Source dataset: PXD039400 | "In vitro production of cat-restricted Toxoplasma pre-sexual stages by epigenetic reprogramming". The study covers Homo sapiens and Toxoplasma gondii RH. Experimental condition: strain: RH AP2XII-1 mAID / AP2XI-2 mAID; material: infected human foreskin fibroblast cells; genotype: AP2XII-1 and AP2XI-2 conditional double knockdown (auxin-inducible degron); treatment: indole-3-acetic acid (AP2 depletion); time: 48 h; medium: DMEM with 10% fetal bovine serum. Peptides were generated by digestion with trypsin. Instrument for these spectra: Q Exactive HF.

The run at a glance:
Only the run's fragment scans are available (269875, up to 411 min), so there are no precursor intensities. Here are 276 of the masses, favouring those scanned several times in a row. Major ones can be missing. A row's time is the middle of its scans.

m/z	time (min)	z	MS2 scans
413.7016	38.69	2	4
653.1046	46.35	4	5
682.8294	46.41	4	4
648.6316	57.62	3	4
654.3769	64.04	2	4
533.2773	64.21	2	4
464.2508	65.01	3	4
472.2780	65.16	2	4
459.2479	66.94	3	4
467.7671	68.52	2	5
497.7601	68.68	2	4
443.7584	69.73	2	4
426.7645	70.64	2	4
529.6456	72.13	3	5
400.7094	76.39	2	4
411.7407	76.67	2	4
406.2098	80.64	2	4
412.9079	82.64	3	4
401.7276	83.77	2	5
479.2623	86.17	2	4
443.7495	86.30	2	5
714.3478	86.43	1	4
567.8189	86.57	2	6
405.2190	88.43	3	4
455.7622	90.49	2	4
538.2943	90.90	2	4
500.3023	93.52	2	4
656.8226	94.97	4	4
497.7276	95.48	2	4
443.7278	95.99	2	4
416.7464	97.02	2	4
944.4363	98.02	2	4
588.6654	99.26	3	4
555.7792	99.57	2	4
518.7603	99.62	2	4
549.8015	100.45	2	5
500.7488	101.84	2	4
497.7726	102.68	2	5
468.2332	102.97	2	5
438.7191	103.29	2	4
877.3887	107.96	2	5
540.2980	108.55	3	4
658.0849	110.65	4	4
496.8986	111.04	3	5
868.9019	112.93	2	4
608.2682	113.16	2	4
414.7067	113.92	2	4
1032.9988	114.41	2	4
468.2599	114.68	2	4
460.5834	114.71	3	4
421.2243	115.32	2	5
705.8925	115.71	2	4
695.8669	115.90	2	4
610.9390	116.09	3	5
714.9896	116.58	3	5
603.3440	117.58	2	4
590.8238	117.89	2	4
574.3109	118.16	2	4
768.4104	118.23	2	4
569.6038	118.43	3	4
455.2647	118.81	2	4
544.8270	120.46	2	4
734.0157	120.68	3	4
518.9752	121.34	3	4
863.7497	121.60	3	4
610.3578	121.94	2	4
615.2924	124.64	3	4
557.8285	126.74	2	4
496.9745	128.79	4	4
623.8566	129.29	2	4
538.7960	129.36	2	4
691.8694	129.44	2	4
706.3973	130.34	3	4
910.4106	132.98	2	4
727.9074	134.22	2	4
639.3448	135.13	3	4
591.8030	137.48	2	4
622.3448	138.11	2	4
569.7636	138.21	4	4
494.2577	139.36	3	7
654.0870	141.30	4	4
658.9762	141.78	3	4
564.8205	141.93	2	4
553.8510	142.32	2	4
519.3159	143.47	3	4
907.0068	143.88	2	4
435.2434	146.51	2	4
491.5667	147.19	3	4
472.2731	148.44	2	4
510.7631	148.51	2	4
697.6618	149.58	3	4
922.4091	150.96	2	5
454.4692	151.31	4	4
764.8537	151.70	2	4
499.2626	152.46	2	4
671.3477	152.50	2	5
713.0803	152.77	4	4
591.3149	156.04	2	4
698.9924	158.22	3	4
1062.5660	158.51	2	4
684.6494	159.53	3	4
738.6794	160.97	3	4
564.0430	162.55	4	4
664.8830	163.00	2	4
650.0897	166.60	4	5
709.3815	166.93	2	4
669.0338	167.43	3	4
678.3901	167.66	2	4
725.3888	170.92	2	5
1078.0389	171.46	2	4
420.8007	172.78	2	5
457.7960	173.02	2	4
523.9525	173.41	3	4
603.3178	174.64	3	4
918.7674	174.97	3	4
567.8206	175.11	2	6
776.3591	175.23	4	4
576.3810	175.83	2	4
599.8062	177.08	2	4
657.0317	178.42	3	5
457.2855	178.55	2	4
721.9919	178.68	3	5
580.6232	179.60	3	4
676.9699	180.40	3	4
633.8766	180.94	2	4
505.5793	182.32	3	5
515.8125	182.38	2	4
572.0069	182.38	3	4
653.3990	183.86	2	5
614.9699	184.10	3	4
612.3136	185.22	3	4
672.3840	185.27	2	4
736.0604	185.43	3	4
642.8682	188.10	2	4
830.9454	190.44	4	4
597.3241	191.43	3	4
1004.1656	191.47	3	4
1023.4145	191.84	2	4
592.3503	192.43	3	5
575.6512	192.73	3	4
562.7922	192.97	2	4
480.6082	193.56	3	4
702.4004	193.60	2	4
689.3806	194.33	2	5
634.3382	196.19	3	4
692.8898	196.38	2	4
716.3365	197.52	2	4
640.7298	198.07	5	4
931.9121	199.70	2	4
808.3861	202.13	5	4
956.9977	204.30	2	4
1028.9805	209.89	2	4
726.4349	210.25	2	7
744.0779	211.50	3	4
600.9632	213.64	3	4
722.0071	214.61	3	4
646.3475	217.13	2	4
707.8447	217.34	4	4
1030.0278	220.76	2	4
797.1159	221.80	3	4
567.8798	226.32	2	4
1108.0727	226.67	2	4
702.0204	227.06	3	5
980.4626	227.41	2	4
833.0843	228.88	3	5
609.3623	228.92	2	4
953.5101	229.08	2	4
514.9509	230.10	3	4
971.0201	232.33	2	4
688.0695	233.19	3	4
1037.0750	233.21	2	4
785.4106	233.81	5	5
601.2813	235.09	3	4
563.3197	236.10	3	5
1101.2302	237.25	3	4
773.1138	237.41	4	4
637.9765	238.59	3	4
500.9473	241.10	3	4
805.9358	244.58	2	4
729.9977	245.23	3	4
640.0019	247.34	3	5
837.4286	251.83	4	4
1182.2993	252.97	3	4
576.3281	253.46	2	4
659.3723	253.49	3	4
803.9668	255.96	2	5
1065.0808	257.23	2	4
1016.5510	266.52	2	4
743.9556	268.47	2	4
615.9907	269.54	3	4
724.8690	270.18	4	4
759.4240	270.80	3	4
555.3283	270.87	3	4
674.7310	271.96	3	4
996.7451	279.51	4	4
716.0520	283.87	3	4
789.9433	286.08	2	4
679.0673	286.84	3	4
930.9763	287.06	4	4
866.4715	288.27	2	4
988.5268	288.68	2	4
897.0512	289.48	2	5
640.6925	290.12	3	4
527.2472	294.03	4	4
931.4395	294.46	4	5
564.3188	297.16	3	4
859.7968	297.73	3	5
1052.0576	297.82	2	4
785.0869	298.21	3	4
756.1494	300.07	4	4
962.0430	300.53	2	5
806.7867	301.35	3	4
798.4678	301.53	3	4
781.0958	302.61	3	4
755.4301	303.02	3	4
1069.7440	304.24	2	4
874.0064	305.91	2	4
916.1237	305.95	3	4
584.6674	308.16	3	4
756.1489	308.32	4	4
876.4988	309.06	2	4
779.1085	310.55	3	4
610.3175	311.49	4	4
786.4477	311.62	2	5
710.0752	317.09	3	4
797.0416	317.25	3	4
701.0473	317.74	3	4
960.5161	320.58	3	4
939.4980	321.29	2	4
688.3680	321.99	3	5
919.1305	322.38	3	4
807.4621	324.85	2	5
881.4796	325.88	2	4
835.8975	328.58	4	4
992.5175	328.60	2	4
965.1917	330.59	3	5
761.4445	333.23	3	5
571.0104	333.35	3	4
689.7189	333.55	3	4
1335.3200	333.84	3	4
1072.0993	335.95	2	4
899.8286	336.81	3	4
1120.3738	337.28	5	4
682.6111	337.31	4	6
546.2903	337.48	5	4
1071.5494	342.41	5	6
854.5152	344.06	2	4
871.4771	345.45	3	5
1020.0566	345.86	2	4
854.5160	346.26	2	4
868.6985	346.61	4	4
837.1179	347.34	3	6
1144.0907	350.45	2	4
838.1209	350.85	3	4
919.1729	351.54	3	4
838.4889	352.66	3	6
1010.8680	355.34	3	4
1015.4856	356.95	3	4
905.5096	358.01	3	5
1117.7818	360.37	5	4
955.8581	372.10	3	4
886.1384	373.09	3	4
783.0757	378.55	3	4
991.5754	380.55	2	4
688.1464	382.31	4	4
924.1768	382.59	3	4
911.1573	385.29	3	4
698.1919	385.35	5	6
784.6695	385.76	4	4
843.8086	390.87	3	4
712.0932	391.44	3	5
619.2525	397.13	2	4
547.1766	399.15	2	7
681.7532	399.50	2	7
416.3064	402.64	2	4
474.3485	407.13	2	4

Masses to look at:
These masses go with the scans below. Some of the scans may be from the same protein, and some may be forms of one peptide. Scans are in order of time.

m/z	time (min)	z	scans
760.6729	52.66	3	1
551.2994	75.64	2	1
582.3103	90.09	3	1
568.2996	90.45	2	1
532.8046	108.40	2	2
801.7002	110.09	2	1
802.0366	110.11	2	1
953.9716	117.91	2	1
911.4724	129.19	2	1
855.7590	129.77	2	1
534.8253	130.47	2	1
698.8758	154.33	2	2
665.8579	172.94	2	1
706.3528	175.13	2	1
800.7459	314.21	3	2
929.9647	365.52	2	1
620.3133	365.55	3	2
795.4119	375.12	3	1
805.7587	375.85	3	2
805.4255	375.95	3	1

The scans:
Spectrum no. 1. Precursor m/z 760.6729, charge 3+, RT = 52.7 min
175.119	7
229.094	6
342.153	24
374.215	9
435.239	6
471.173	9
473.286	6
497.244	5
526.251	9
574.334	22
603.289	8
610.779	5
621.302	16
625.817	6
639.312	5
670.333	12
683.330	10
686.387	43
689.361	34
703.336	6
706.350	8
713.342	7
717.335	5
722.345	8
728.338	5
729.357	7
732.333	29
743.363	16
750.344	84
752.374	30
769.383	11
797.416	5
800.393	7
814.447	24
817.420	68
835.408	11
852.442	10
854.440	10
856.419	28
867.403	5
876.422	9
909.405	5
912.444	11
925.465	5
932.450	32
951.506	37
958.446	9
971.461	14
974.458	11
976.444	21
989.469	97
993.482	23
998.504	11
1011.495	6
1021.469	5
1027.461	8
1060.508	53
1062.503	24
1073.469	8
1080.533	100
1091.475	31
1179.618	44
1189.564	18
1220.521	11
Peaks accounted for:
175.119 → y1 +R
374.215 → y3 +AQ
473.286 → y4 +V
574.334 → y5 +T
689.361 → y6 +D
817.420 → y8 +GA
932.450 → y9 +D
989.469 → y10 +G
1060.508 → y11 +A
1189.564 → y12 +E
435.239 → b4
621.302 → b6 +GE
750.344 → b7 +E
976.444 → b9 +PE
1091.475 → b10 +D
1220.521 → b11 +E
743.363 → y7-NH3
800.393 → y8-NH3
971.461 → y10-H2O
603.289 → b6-H2O
732.333 → b7-H2O
1073.469 → b10-H2O
471.173 → int EPED
526.251 → int PLGEE
Putative peptide: HSPLGEEPEDEAGDGADTVAQR [almost certain]
From: tRNA (Uracil-5-)-methyltransferase (BN1205_001350, B6KHN4, Toxoplasma gondii)

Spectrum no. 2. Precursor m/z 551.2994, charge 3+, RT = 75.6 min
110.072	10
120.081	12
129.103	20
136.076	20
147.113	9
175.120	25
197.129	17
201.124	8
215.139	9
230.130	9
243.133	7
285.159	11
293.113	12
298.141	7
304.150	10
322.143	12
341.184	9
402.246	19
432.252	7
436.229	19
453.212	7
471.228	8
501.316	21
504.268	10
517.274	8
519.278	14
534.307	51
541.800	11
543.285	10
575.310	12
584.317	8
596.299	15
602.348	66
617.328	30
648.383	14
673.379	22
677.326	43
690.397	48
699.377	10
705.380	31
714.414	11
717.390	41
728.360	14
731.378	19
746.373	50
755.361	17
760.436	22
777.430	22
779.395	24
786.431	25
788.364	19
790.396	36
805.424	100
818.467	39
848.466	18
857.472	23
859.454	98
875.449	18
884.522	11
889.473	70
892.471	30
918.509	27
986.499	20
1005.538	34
Peaks accounted for:
175.120 → y1 +R
402.246 → y3 +NI
501.316 → y4 +V
717.390 → y6 +DT
875.449 → y8 +AS
436.229 → b5
648.383 → b7 +VL
777.430 → b8 +E
848.466 → b9 +A
699.377 → y6-H2O
986.499 → y9-H2O
110.072 → imm H
Putative peptide: AGAVHVLEASDTVNIR [almost certain]
From: Myosin F (TGRH88_065010, A0A7J6JWW4, Toxoplasma gondii)

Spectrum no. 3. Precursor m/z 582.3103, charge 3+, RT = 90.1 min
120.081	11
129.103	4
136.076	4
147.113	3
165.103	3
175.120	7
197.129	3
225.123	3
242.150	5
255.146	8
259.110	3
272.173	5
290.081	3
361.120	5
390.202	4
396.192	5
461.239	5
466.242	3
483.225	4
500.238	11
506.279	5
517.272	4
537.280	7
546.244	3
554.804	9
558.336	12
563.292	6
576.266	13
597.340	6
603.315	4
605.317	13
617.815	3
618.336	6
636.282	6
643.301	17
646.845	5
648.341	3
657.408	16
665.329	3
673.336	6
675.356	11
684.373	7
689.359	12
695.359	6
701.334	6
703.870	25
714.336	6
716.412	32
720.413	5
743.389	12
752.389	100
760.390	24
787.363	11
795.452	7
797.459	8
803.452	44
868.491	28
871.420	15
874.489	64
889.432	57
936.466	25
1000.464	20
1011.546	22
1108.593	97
Peaks accounted for:
175.120 → y1 +R
272.173 → y2 +P
716.412 → y6
803.452 → y7 +S
874.489 → y8 +A
1011.546 → y9 +H
506.279 → y9++
1108.593 → y10 +P
554.804 → y10++
646.845 → y12++ +PS
675.356 → y13++ +G
703.870 → y14++ +G
752.389 → y15++ +P
242.150 → b2 +LQ
255.146 → y2-NH3
695.359 → y14-NH3++
743.389 → y15-H2O++
225.123 → b2-NH3
396.192 → int PGGPS
120.081 → imm F
Putative peptide: LQPGGPSPHASPFSLPR [almost certain]
From: Myosin F (TGRH88_065010, A0A7J6JWW4, Toxoplasma gondii)
Another precursor seems to contribute: VPVALSPLPDR (2+, m/z 582.34): b2 197.129, y5 597.340, y6 684.373, y7 797.459, y8 868.491

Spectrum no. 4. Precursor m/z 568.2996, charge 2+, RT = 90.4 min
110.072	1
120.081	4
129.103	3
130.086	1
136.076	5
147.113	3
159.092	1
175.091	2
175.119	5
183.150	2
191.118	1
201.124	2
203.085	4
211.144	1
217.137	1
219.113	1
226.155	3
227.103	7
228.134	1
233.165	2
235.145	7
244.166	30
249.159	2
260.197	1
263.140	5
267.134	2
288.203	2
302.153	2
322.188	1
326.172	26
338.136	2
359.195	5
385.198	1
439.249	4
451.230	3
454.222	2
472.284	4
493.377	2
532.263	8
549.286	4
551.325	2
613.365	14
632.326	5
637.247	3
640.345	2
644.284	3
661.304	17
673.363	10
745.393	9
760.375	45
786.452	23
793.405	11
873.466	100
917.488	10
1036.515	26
Peaks accounted for:
175.119 → y1 +R
532.263 → y4 +NGW
661.304 → y5 +E
760.375 → y6 +V
873.466 → y7 +L
1036.515 → y8 +Y
263.140 → b2 +VY
644.284 → y5-NH3
235.145 → a2
136.076 → imm Y
159.092 → imm W
Putative peptide: VYLVENGWR [almost certain]
From: Myosin F (TGRH88_065010, A0A7J6JWW4, Toxoplasma gondii)

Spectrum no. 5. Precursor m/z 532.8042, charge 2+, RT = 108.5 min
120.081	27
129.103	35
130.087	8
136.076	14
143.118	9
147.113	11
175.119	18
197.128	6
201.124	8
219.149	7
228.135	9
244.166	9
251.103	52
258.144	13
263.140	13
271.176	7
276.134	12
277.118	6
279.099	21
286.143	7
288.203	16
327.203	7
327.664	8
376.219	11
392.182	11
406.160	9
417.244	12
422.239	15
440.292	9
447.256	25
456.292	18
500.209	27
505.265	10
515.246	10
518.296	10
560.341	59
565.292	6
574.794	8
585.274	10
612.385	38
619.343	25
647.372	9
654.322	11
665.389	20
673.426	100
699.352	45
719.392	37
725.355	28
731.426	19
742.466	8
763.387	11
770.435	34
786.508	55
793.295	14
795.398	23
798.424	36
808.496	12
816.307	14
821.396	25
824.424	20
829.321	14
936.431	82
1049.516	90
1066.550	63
Peaks accounted for:
147.113 → y1 +K
376.219 → y4 +AAS
447.256 → y5 +A
560.341 → y6 +L
673.426 → y7 +L
786.508 → y8 +I
279.099 → b2 +DY
392.182 → b3 +I
505.265 → b4 +L
129.103 → y1-H2O
130.087 → y1-NH3
251.103 → a2
327.203 → int LAAA
136.076 → imm Y
Putative peptide: DYILLAAASK [almost certain]
From: Myosin F (TGRH88_065010, A0A7J6JWW4, Toxoplasma gondii)

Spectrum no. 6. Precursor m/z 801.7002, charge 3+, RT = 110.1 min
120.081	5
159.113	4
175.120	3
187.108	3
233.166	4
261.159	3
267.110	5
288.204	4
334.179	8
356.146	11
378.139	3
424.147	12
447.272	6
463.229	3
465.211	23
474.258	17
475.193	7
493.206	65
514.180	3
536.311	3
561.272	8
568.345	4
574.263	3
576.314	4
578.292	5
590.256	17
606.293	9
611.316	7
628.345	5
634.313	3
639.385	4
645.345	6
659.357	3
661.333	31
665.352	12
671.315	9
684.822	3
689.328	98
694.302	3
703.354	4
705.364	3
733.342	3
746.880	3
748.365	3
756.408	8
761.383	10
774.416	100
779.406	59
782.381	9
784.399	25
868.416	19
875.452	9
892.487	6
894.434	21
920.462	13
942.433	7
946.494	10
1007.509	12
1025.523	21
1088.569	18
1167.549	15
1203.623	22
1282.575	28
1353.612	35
Peaks accounted for:
474.258 → y4
611.316 → y5 +H
779.406 → y7 +PA
894.434 → y8 +D
1007.509 → y9 +I
1167.549 → y10 +C[Carbamidomethyl]
1282.575 → y11 +D
1353.612 → y12 +A
187.108 → b2 +SV
334.179 → b3 +F
159.113 → a2
465.211 → int HPTE
120.081 → imm F
Putative peptide: SVFLEESDAAADC[Carbamidomethyl]IDPAHPTEK isolated at M+1 [almost certain]
From: tRNA (Uracil-5-)-methyltransferase (BN1205_001350, B6KHN4, Toxoplasma gondii)

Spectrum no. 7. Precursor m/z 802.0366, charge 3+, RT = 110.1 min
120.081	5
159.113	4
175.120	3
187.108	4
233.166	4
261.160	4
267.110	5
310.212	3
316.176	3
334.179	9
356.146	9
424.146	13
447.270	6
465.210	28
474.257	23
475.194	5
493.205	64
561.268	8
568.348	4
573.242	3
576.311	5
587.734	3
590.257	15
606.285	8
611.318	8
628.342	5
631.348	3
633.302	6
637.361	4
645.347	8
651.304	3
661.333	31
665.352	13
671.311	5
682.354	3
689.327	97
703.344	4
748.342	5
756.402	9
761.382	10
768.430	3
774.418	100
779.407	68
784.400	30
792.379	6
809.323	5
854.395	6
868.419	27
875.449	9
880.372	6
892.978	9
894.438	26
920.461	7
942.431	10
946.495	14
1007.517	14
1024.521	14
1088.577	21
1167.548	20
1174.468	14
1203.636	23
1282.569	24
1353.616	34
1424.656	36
Peaks accounted for:
474.257 → y4
611.318 → y5 +H
682.354 → y6 +A
779.407 → y7 +P
894.438 → y8 +D
1007.517 → y9 +I
1167.548 → y10 +C[Carbamidomethyl]
1282.569 → y11 +D
1353.616 → y12 +A
1424.656 → y13 +A
748.342 → y14++ +A
187.108 → b2 +SV
334.179 → b3 +F
576.311 → b5 +LE
792.379 → b7 +ES
159.113 → a2
465.210 → int HPTE
633.302 → int PAHPTE
120.081 → imm F
Putative peptide: SVFLEESDAAADC[Carbamidomethyl]IDPAHPTEK isolated at M+2 [almost certain]
From: tRNA (Uracil-5-)-methyltransferase (BN1205_001350, B6KHN4, Toxoplasma gondii)

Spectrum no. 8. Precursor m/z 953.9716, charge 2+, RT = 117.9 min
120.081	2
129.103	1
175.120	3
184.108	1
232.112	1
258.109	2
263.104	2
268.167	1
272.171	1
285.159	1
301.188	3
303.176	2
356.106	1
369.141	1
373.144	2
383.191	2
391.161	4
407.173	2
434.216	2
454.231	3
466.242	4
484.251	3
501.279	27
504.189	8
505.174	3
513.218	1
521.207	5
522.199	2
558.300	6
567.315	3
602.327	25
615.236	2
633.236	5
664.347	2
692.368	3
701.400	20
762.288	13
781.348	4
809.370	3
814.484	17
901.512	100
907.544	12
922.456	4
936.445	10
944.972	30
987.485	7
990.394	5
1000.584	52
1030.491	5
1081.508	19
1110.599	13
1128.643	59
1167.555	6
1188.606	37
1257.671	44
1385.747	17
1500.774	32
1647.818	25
Peaks accounted for:
175.120 → y1 +R
501.279 → y5
602.327 → y6 +T
701.400 → y7 +V
814.484 → y8 +L
901.512 → y9 +S
1000.584 → y10 +V
1128.643 → y11 +Q
1257.671 → y12 +E
1385.747 → y13 +Q
1500.774 → y14 +D
1647.818 → y15 +F
407.173 → b3 +QMF
522.199 → b4 +D
484.251 → y5-NH3
504.189 → b4-H2O
505.174 → b4-NH3
633.236 → b5-NH3
762.288 → b6-NH3
232.112 → a2
944.972 → parent-H2O++
258.109 → int QE
263.104 → int FD
391.161 → int FDQ
120.081 → imm F
Putative peptide: QMFDQEQVSLVTPAASR [almost certain]
From: Myosin F (TGRH88_065010, A0A7J6JWW4, Toxoplasma gondii)

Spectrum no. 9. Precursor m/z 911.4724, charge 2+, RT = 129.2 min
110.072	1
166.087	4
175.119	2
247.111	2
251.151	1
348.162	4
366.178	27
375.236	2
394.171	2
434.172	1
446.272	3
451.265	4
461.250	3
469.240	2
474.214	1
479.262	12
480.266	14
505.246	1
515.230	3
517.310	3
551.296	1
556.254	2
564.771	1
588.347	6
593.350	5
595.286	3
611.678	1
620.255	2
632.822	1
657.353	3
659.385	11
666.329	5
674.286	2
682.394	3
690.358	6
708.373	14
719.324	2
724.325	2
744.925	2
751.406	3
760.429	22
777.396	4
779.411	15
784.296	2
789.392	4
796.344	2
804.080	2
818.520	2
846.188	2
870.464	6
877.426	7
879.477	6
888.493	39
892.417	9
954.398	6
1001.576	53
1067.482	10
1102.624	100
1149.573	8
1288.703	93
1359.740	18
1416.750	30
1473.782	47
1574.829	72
Peaks accounted for: -
Putative peptide: unidentified
A peptide near this m/z would explain some peaks: VM[Oxidation]TGGAWTLQTAAAATVR (2+, m/z 910.97): y1 175.119, b2 247.111, y3 375.236, y4 446.272, y5 517.310, y6 588.347, y7 659.385, y8 760.429, y9 888.493, y10 1001.576, y11 1102.624, y12 1288.703, y13 1359.740, y14 1416.750, y15 1473.782, y16 1574.829

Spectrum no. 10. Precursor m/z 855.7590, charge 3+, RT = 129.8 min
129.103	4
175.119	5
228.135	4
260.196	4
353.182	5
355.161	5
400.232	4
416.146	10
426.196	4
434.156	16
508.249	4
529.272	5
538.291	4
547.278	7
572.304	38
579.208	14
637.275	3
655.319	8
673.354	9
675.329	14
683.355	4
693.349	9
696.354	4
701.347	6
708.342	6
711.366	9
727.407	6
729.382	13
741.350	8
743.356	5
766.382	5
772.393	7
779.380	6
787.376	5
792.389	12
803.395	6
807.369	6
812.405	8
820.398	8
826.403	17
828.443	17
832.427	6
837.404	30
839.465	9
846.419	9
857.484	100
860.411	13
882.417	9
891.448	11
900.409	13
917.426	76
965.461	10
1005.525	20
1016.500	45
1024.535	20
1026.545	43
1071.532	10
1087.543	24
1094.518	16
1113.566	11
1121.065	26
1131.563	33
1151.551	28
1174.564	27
Peaks accounted for:
675.329 → y6
803.395 → y7 +Q
860.411 → y8 +G
917.426 → y9 +G
1016.500 → y10 +V
1087.543 → y11 +A
1174.564 → y12 +S
772.393 → y17++
547.278 → b6
129.103 → y1-H2O
900.409 → y9-NH3
529.272 → b6-H2O
1131.563 → b13-H2O
228.135 → int AVG
Putative peptide: GASLFATASQSGALGASAVGGQENGVEK isolated at M+1 [more likely than not] / GASLFATASQ[Deamidated]SGALGASAVGGQENGVEK [less likely]
The extra dalton could be deamidation or an isotope peak.
From: Myosin F (TGRH88_065010, A0A7J6JWW4, Toxoplasma gondii)

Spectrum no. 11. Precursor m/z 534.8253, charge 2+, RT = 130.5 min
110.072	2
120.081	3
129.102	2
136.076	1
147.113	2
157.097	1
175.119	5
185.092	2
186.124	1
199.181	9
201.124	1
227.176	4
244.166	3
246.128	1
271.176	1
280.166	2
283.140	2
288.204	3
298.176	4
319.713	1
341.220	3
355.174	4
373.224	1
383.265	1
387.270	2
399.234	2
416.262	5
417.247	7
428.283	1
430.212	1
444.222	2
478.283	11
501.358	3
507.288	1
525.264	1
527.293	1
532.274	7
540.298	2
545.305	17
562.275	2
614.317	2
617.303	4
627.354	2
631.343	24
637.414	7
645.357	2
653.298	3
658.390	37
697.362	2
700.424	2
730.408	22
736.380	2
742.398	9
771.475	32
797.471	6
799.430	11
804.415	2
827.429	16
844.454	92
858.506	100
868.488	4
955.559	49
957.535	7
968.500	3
Peaks accounted for:
175.119 → y1 +R
416.262 → y3 +IQ
545.305 → y4 +E
658.390 → y5 +L
771.475 → y6 +L
858.506 → y7 +S
955.559 → y8 +P
478.283 → y8++
298.176 → b3 +IPS
399.234 → y3-NH3
527.293 → y4-H2O
280.166 → b3-H2O
157.097 → int PS-CO
185.092 → int PS
201.124 → int SL
Putative peptide: IPSLLEIQR [highly likely]
From: tRNA (Uracil-5-)-methyltransferase (BN1205_001350, B6KHN4, Toxoplasma gondii)
Another precursor seems to contribute: LINVVDELR (2+, m/z 535.82): b2 227.176, y2 288.204, b3 341.220, y3 417.247, y4 532.274, y5 631.343, y6 730.408, y7 844.454, y8 957.535

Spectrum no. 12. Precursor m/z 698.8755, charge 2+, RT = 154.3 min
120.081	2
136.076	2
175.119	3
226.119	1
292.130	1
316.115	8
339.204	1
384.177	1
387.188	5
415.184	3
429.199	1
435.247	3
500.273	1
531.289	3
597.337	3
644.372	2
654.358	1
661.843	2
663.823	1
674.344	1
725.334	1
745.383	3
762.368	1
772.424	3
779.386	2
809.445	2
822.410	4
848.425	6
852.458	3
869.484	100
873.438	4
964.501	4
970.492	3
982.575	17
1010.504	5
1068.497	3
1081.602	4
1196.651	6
Peaks accounted for:
175.119 → y1 +R
531.289 → y4 +LQD
644.372 → y5 +L
772.424 → y6 +Q
869.484 → y7 +P
435.247 → y7++
982.575 → y8 +L
1196.651 → y10 +DV
316.115 → b3 +AED
415.184 → b4 +V
852.458 → y7-NH3
654.358 → y11-H2O++
387.188 → a4
226.119 → int PQ
339.204 → int LPQ
Putative peptide: AEDVLPQLLQDR [almost certain]
From: tRNA (Uracil-5-)-methyltransferase (BN1205_001350, B6KHN4, Toxoplasma gondii)

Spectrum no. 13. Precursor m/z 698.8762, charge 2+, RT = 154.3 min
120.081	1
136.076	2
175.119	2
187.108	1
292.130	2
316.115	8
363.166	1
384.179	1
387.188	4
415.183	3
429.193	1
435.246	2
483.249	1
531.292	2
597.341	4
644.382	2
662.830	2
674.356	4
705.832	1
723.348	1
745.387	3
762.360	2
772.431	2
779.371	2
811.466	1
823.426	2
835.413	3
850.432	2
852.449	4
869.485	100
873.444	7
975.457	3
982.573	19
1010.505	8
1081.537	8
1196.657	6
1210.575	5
Same precursor as scan 12 and at about the same time. Shared peaks include that scan's y1, y4, y5, y6, y7, y7++, y8 and y10.
Peaks accounted for:
175.119 → y1 +R
531.292 → y4 +LQD
644.382 → y5 +L
772.431 → y6 +Q
869.485 → y7 +P
435.246 → y7++
982.573 → y8 +L
1196.657 → y10 +DV
316.115 → b3 +AED
415.183 → b4 +V
852.449 → y7-NH3
387.188 → a4
Putative peptide: AEDVLPQLLQDR [almost certain]
From: tRNA (Uracil-5-)-methyltransferase (BN1205_001350, B6KHN4, Toxoplasma gondii)

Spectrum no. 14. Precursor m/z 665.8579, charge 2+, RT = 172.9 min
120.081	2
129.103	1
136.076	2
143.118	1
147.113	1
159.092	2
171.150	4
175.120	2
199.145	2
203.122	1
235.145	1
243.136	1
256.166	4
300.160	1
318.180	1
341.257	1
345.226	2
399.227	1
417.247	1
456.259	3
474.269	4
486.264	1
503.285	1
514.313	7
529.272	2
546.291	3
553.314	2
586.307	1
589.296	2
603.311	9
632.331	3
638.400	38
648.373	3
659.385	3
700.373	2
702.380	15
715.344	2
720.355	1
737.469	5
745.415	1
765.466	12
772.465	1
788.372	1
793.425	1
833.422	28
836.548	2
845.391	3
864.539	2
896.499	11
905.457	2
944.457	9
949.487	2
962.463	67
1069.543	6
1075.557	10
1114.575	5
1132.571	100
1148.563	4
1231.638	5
Peaks accounted for:
175.120 → y1 +R
345.226 → y3 +AV
474.269 → y4 +E
603.311 → y5 +E
702.380 → y6 +V
833.422 → y7 +M
962.463 → y8 +E
1075.557 → y9 +I
1132.571 → y10 +G
1231.638 → y11 +V
199.145 → b2 +VV
256.166 → b3 +G
456.259 → y4-H2O
944.457 → y8-H2O
529.272 → y9-H2O++
171.150 → a2
243.136 → int IE
399.227 → int VGIE
Putative peptide: VVGIEMVEEAVR [almost certain]
From: tRNA (Uracil-5-)-methyltransferase (BN1205_001350, B6KHN4, Toxoplasma gondii)
Another precursor seems to contribute: MVSDINNAWGC[Carbamidomethyl]LEQVEK (3+, m/z 664.98): y1 147.113, y4 503.285, y5 632.331, y6 745.415, b8 845.391

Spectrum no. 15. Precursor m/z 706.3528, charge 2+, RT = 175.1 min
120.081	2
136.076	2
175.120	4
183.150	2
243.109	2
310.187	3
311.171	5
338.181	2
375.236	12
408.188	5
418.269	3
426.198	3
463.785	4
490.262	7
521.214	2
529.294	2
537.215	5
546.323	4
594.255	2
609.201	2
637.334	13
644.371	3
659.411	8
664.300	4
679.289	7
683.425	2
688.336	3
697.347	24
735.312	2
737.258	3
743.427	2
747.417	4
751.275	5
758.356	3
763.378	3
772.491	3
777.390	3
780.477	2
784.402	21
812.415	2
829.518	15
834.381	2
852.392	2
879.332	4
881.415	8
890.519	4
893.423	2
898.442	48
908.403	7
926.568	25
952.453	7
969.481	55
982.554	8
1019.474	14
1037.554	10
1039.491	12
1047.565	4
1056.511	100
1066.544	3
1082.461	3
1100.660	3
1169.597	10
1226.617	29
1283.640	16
Peaks accounted for:
175.120 → y1 +R
375.236 → y3 +SI
490.262 → y4 +D
637.334 → y5 +F
784.402 → y6 +F
898.442 → y7 +N
969.481 → y8 +A
1056.511 → y9 +S
1169.597 → y10 +L
1226.617 → y11 +G
1283.640 → y12 +G
243.109 → b3 +QGG
881.415 → y7-NH3
952.453 → y8-NH3
1039.491 → y9-NH3
338.181 → b4-H2O
426.198 → b5-NH3
697.347 → parent-H2O++
120.081 → imm F
Putative peptide: QGGLSANFFDSIR [almost certain]
From: Myosin F (TGRH88_065010, A0A7J6JWW4, Toxoplasma gondii)

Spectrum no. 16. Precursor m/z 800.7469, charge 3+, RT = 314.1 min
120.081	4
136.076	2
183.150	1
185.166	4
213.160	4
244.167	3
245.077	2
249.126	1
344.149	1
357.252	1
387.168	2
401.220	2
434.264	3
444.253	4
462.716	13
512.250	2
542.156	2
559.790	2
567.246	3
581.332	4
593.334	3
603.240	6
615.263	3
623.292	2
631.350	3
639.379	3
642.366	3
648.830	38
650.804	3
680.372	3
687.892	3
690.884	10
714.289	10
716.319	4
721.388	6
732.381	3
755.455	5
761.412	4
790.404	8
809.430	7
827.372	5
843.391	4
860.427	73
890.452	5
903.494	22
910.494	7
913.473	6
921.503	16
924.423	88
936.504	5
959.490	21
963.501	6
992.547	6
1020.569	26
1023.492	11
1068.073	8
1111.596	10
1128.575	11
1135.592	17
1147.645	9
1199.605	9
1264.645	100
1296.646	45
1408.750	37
Peaks accounted for:
567.246 → y4
714.289 → y5 +M[Oxidation]
827.372 → y6 +L
924.423 → y7 +P
462.716 → y7++
1023.492 → y8 +V
512.250 → y8++
721.388 → b6
921.503 → b8 +SL
1020.569 → b9 +V
1135.592 → b10 +D
1264.645 → b11 +E
860.427 → y7-CH4SO
959.490 → y8-CH4SO
559.790 → y9-H2O++
790.404 → b7-H2O
903.494 → b8-H2O
185.166 → int LV-CO
213.160 → int LV
245.077 → int DE
Putative peptide: ELVHLESLVDEIVPLM[Oxidation]SSW[Dioxidation]R [highly likely]
From: Myosin F (TGRH88_065010, A0A7J6JWW4, Toxoplasma gondii)

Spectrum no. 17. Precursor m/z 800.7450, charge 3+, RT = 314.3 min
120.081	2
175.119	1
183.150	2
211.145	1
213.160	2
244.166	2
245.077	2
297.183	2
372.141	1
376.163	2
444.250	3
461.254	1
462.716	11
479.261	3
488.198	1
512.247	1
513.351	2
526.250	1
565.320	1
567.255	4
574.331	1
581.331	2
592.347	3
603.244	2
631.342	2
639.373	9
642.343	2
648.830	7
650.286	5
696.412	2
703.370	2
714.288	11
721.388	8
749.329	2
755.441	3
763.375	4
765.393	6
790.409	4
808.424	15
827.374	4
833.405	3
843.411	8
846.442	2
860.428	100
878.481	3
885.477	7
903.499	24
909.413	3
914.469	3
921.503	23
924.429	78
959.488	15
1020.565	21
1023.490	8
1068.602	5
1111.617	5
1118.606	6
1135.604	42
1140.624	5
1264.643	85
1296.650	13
Same precursor as scan 16 and at about the same time. Shared peaks include that scan's b11, y4, y5, y6, y7, y7++, y8 and y8++.
Peaks accounted for:
175.119 → y1 +R
567.255 → y4 +SSW[Dioxidation]
714.288 → y5 +M[Oxidation]
827.374 → y6 +L
924.429 → y7 +P
462.716 → y7++
1023.490 → y8 +V
512.247 → y8++
479.261 → b4
592.347 → b5 +L
721.388 → b6 +E
808.424 → b7 +S
921.503 → b8 +L
461.254 → b8++
1020.565 → b9 +V
1135.604 → b10 +D
1264.643 → b11 +E
376.163 → y2-NH3
650.286 → y5-CH4SO
763.375 → y6-CH4SO
860.428 → y7-CH4SO
574.331 → b5-H2O
703.370 → b6-H2O
790.409 → b7-H2O
903.499 → b8-H2O
183.150 → int PL-CO
211.145 → int PL
213.160 → int LV
245.077 → int DE
Putative peptide: ELVHLESLVDEIVPLM[Oxidation]SSW[Dioxidation]R [highly likely]
From: Myosin F (TGRH88_065010, A0A7J6JWW4, Toxoplasma gondii)

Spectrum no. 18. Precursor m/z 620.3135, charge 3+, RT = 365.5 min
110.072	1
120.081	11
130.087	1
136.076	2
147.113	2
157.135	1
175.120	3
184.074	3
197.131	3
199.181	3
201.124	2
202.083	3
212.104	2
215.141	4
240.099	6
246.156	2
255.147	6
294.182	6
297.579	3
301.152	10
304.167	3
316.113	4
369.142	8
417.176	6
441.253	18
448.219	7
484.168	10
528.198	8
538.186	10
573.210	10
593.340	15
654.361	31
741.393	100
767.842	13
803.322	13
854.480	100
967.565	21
Peaks accounted for:
147.113 → y1 +K
294.182 → y2 +F
441.253 → y3 +F
654.361 → y5 +NV
741.393 → y6 +S
854.480 → y7 +L
967.565 → y8 +L
573.210 → b5
130.087 → y1-NH3
240.099 → b2-H2O
369.142 → b3-H2O
484.168 → b4-H2O
803.322 → b7-H2O
184.074 → int SN-H2O
201.124 → int LS
202.083 → int SN
301.152 → int SNV
316.113 → int EDA
448.219 → int SNVF
120.081 → imm F
Putative peptide: EQEDAFTALLSNVFFK [almost certain]
From: tRNA (Uracil-5-)-methyltransferase (BN1205_001350, B6KHN4, Toxoplasma gondii)

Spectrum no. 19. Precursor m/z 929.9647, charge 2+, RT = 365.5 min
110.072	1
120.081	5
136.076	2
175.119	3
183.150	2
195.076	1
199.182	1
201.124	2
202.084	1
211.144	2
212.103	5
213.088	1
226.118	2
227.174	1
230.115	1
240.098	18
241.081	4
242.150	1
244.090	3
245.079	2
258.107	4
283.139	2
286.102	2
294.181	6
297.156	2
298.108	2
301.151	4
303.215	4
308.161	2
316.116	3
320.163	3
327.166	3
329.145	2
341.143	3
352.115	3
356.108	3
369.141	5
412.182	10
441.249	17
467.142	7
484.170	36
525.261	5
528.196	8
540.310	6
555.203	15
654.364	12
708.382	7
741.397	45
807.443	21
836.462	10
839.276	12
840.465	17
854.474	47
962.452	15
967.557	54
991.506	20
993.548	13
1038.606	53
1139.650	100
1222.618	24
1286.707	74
Same neutral mass as scan 18, at another charge and at about the same time. The peaks in common include that scan's y2, y3, y5, y6, y7 and y8.
Peaks accounted for:
294.181 → y2 +FK
441.249 → y3 +F
540.310 → y4 +V
654.364 → y5 +N
741.397 → y6 +S
854.474 → y7 +L
967.557 → y8 +L
1038.606 → y9 +A
1139.650 → y10 +T
1286.707 → y11 +F
258.107 → b2 +EQ
836.462 → y7-H2O
240.098 → b2-H2O
241.081 → b2-NH3
369.141 → b3-H2O
484.170 → b4-H2O
555.203 → b5-H2O
230.115 → a2
199.182 → int LL-CO
201.124 → int LS
227.174 → int LL
245.079 → int ED
283.139 → int SNV-H2O
301.151 → int SNV
316.116 → int EDA
120.081 → imm F
Putative peptide: EQEDAFTALLSNVFFK [almost certain]
From: tRNA (Uracil-5-)-methyltransferase (BN1205_001350, B6KHN4, Toxoplasma gondii)

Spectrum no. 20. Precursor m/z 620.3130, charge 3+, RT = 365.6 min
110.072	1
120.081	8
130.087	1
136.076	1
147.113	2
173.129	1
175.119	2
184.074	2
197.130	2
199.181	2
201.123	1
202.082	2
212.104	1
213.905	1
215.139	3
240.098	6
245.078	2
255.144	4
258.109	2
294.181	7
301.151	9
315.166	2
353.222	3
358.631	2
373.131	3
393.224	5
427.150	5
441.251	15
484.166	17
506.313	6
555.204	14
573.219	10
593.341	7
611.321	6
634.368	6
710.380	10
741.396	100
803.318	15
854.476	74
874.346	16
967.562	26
Same precursor as scan 18 and at about the same time. Shared peaks include scan 18's b5, y1, y2, y3, y6, y7 and y8.
Peaks accounted for:
147.113 → y1 +K
294.181 → y2 +F
441.251 → y3 +F
741.396 → y6 +SNV
854.476 → y7 +L
967.562 → y8 +L
258.109 → b2 +EQ
573.219 → b5 +EDA
130.087 → y1-NH3
240.098 → b2-H2O
484.166 → b4-H2O
555.204 → b5-H2O
803.318 → b7-H2O
173.129 → int LS-CO
201.123 → int LS
202.082 → int SN
245.078 → int ED
301.151 → int SNV
315.166 → int LSN
120.081 → imm F
Putative peptide: EQEDAFTALLSNVFFK [almost certain]
From: tRNA (Uracil-5-)-methyltransferase (BN1205_001350, B6KHN4, Toxoplasma gondii)

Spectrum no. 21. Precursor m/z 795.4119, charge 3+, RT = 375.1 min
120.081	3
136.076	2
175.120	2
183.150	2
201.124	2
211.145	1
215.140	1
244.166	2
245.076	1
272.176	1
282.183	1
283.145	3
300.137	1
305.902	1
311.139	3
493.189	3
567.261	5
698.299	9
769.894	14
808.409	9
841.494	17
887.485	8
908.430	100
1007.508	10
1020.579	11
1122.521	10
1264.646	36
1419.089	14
Peaks accounted for:
175.120 → y1 +R
567.261 → y4 +SSW[Dioxidation]
698.299 → y5 +M
908.430 → y7 +PL
1007.508 → y8 +V
808.409 → b7
1020.579 → b9 +LV
1264.646 → b11 +DE
215.140 → a2
183.150 → int PL-CO
201.124 → int SL
211.145 → int PL
245.076 → int DE
Putative peptide: ELVHLESLVDEIVPLMSSW[Dioxidation]R [less likely]
From: Myosin F (TGRH88_065010, A0A7J6JWW4, Toxoplasma gondii), if the peptide is right

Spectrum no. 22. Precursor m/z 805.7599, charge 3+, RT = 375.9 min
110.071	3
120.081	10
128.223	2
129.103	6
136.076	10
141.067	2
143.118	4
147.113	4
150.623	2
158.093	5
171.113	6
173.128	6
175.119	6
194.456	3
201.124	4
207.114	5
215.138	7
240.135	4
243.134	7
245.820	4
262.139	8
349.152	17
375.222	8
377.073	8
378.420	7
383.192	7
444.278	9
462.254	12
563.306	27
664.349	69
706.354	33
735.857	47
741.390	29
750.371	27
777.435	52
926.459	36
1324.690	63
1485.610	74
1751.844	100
Peaks accounted for:
147.113 → y1 +K
262.139 → y2 +D
375.222 → y3 +I
462.254 → y4 +S
563.306 → y5 +T
664.349 → y6 +T
777.435 → y7 +I
171.113 → b2 +AV
926.459 → b8
129.103 → y1-H2O
143.118 → a2
120.081 → imm F
Putative peptide: AVTC[Carbamidomethyl]LFFSLLEDQLITTSIDK isolated at M+1 [highly likely]
From: Myosin F (TGRH88_065010, A0A7J6JWW4, Toxoplasma gondii)

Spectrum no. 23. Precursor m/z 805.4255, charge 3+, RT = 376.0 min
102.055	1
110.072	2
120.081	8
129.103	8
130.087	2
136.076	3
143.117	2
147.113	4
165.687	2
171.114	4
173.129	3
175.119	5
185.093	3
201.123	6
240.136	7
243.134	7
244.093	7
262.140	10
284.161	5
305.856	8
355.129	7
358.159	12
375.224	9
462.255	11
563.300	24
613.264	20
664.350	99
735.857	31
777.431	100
Peaks accounted for:
147.113 → y1 +K
262.140 → y2 +D
375.224 → y3 +I
462.255 → y4 +S
563.300 → y5 +T
664.350 → y6 +T
777.431 → y7 +I
171.114 → b2 +AV
129.103 → y1-H2O
130.087 → y1-NH3
143.117 → a2
173.129 → int VT-CO
201.123 → int VT
243.134 → int LE
244.093 → int DQ
358.159 → int LED
102.055 → imm E
120.081 → imm F
Putative peptide: AVTC[Carbamidomethyl]LFFSLLEDQLITTSIDK [highly likely]
From: Myosin F (TGRH88_065010, A0A7J6JWW4, Toxoplasma gondii)

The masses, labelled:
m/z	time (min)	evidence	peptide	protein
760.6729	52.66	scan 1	HSPLGEEPEDEAGDGADTVAQR	tRNA (Uracil-5-)-methyltransferase (B6KHN4)
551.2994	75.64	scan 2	AGAVHVLEASDTVNIR	Myosin F (A0A7J6JWW4)
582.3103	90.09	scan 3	LQPGGPSPHASPFSLPR	Myosin F (A0A7J6JWW4)
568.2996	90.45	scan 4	VYLVENGWR	Myosin F (A0A7J6JWW4)
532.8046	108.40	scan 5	DYILLAAASK	Myosin F (A0A7J6JWW4)
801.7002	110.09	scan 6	SVFLEESDAAADC[Carbamidomethyl]IDPAHPTEK isolated at M+1	tRNA (Uracil-5-)-methyltransferase (B6KHN4)
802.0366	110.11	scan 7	SVFLEESDAAADC[Carbamidomethyl]IDPAHPTEK isolated at M+2	tRNA (Uracil-5-)-methyltransferase (B6KHN4)
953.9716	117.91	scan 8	QMFDQEQVSLVTPAASR	Myosin F (A0A7J6JWW4)
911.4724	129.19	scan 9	unassigned	-
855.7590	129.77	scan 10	GASLFATASQSGALGASAVGGQENGVEK isolated at M+1 (uncertain)	Myosin F (A0A7J6JWW4)
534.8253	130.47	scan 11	IPSLLEIQR	tRNA (Uracil-5-)-methyltransferase (B6KHN4)
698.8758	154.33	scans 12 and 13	AEDVLPQLLQDR	tRNA (Uracil-5-)-methyltransferase (B6KHN4)
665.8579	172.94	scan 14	VVGIEMVEEAVR	tRNA (Uracil-5-)-methyltransferase (B6KHN4)
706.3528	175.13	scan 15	QGGLSANFFDSIR	Myosin F (A0A7J6JWW4)
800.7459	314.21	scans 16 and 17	ELVHLESLVDEIVPLM[Oxidation]SSW[Dioxidation]R	Myosin F (A0A7J6JWW4)
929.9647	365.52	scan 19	EQEDAFTALLSNVFFK	tRNA (Uracil-5-)-methyltransferase (B6KHN4)
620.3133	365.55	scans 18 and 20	EQEDAFTALLSNVFFK	tRNA (Uracil-5-)-methyltransferase (B6KHN4)
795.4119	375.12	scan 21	ELVHLESLVDEIVPLMSSW[Dioxidation]R (only a guess)	Myosin F (A0A7J6JWW4), if the peptide is right
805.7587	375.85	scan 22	AVTC[Carbamidomethyl]LFFSLLEDQLITTSIDK isolated at M+1	Myosin F (A0A7J6JWW4)
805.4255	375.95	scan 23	AVTC[Carbamidomethyl]LFFSLLEDQLITTSIDK	Myosin F (A0A7J6JWW4)

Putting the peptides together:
- Scans 1, 6, 7, 11, 12, 13, 14, 18, 19 and 20: 6 peptides of tRNA (Uracil-5-)-methyltransferase (BN1205_001350, B6KHN4, Toxoplasma gondii). These scans cover residues 61-76, 194-202, 209-230, 709-730, 833-844 and 866-877 of its 1116 residues.
- Scans 2, 3, 4, 5, 8, 10, 15, 16, 17, 22 and 23: 9 peptides of Myosin F (TGRH88_065010, A0A7J6JWW4, Toxoplasma gondii). These scans cover residues 1391-1399, 1427-1446, 1463-1479, 1485-1512, 1522-1534, 1612-1621, 1638-1654, 1678-1698 and 1780-1795 of its 1953 residues. Scan 21 may belong here too.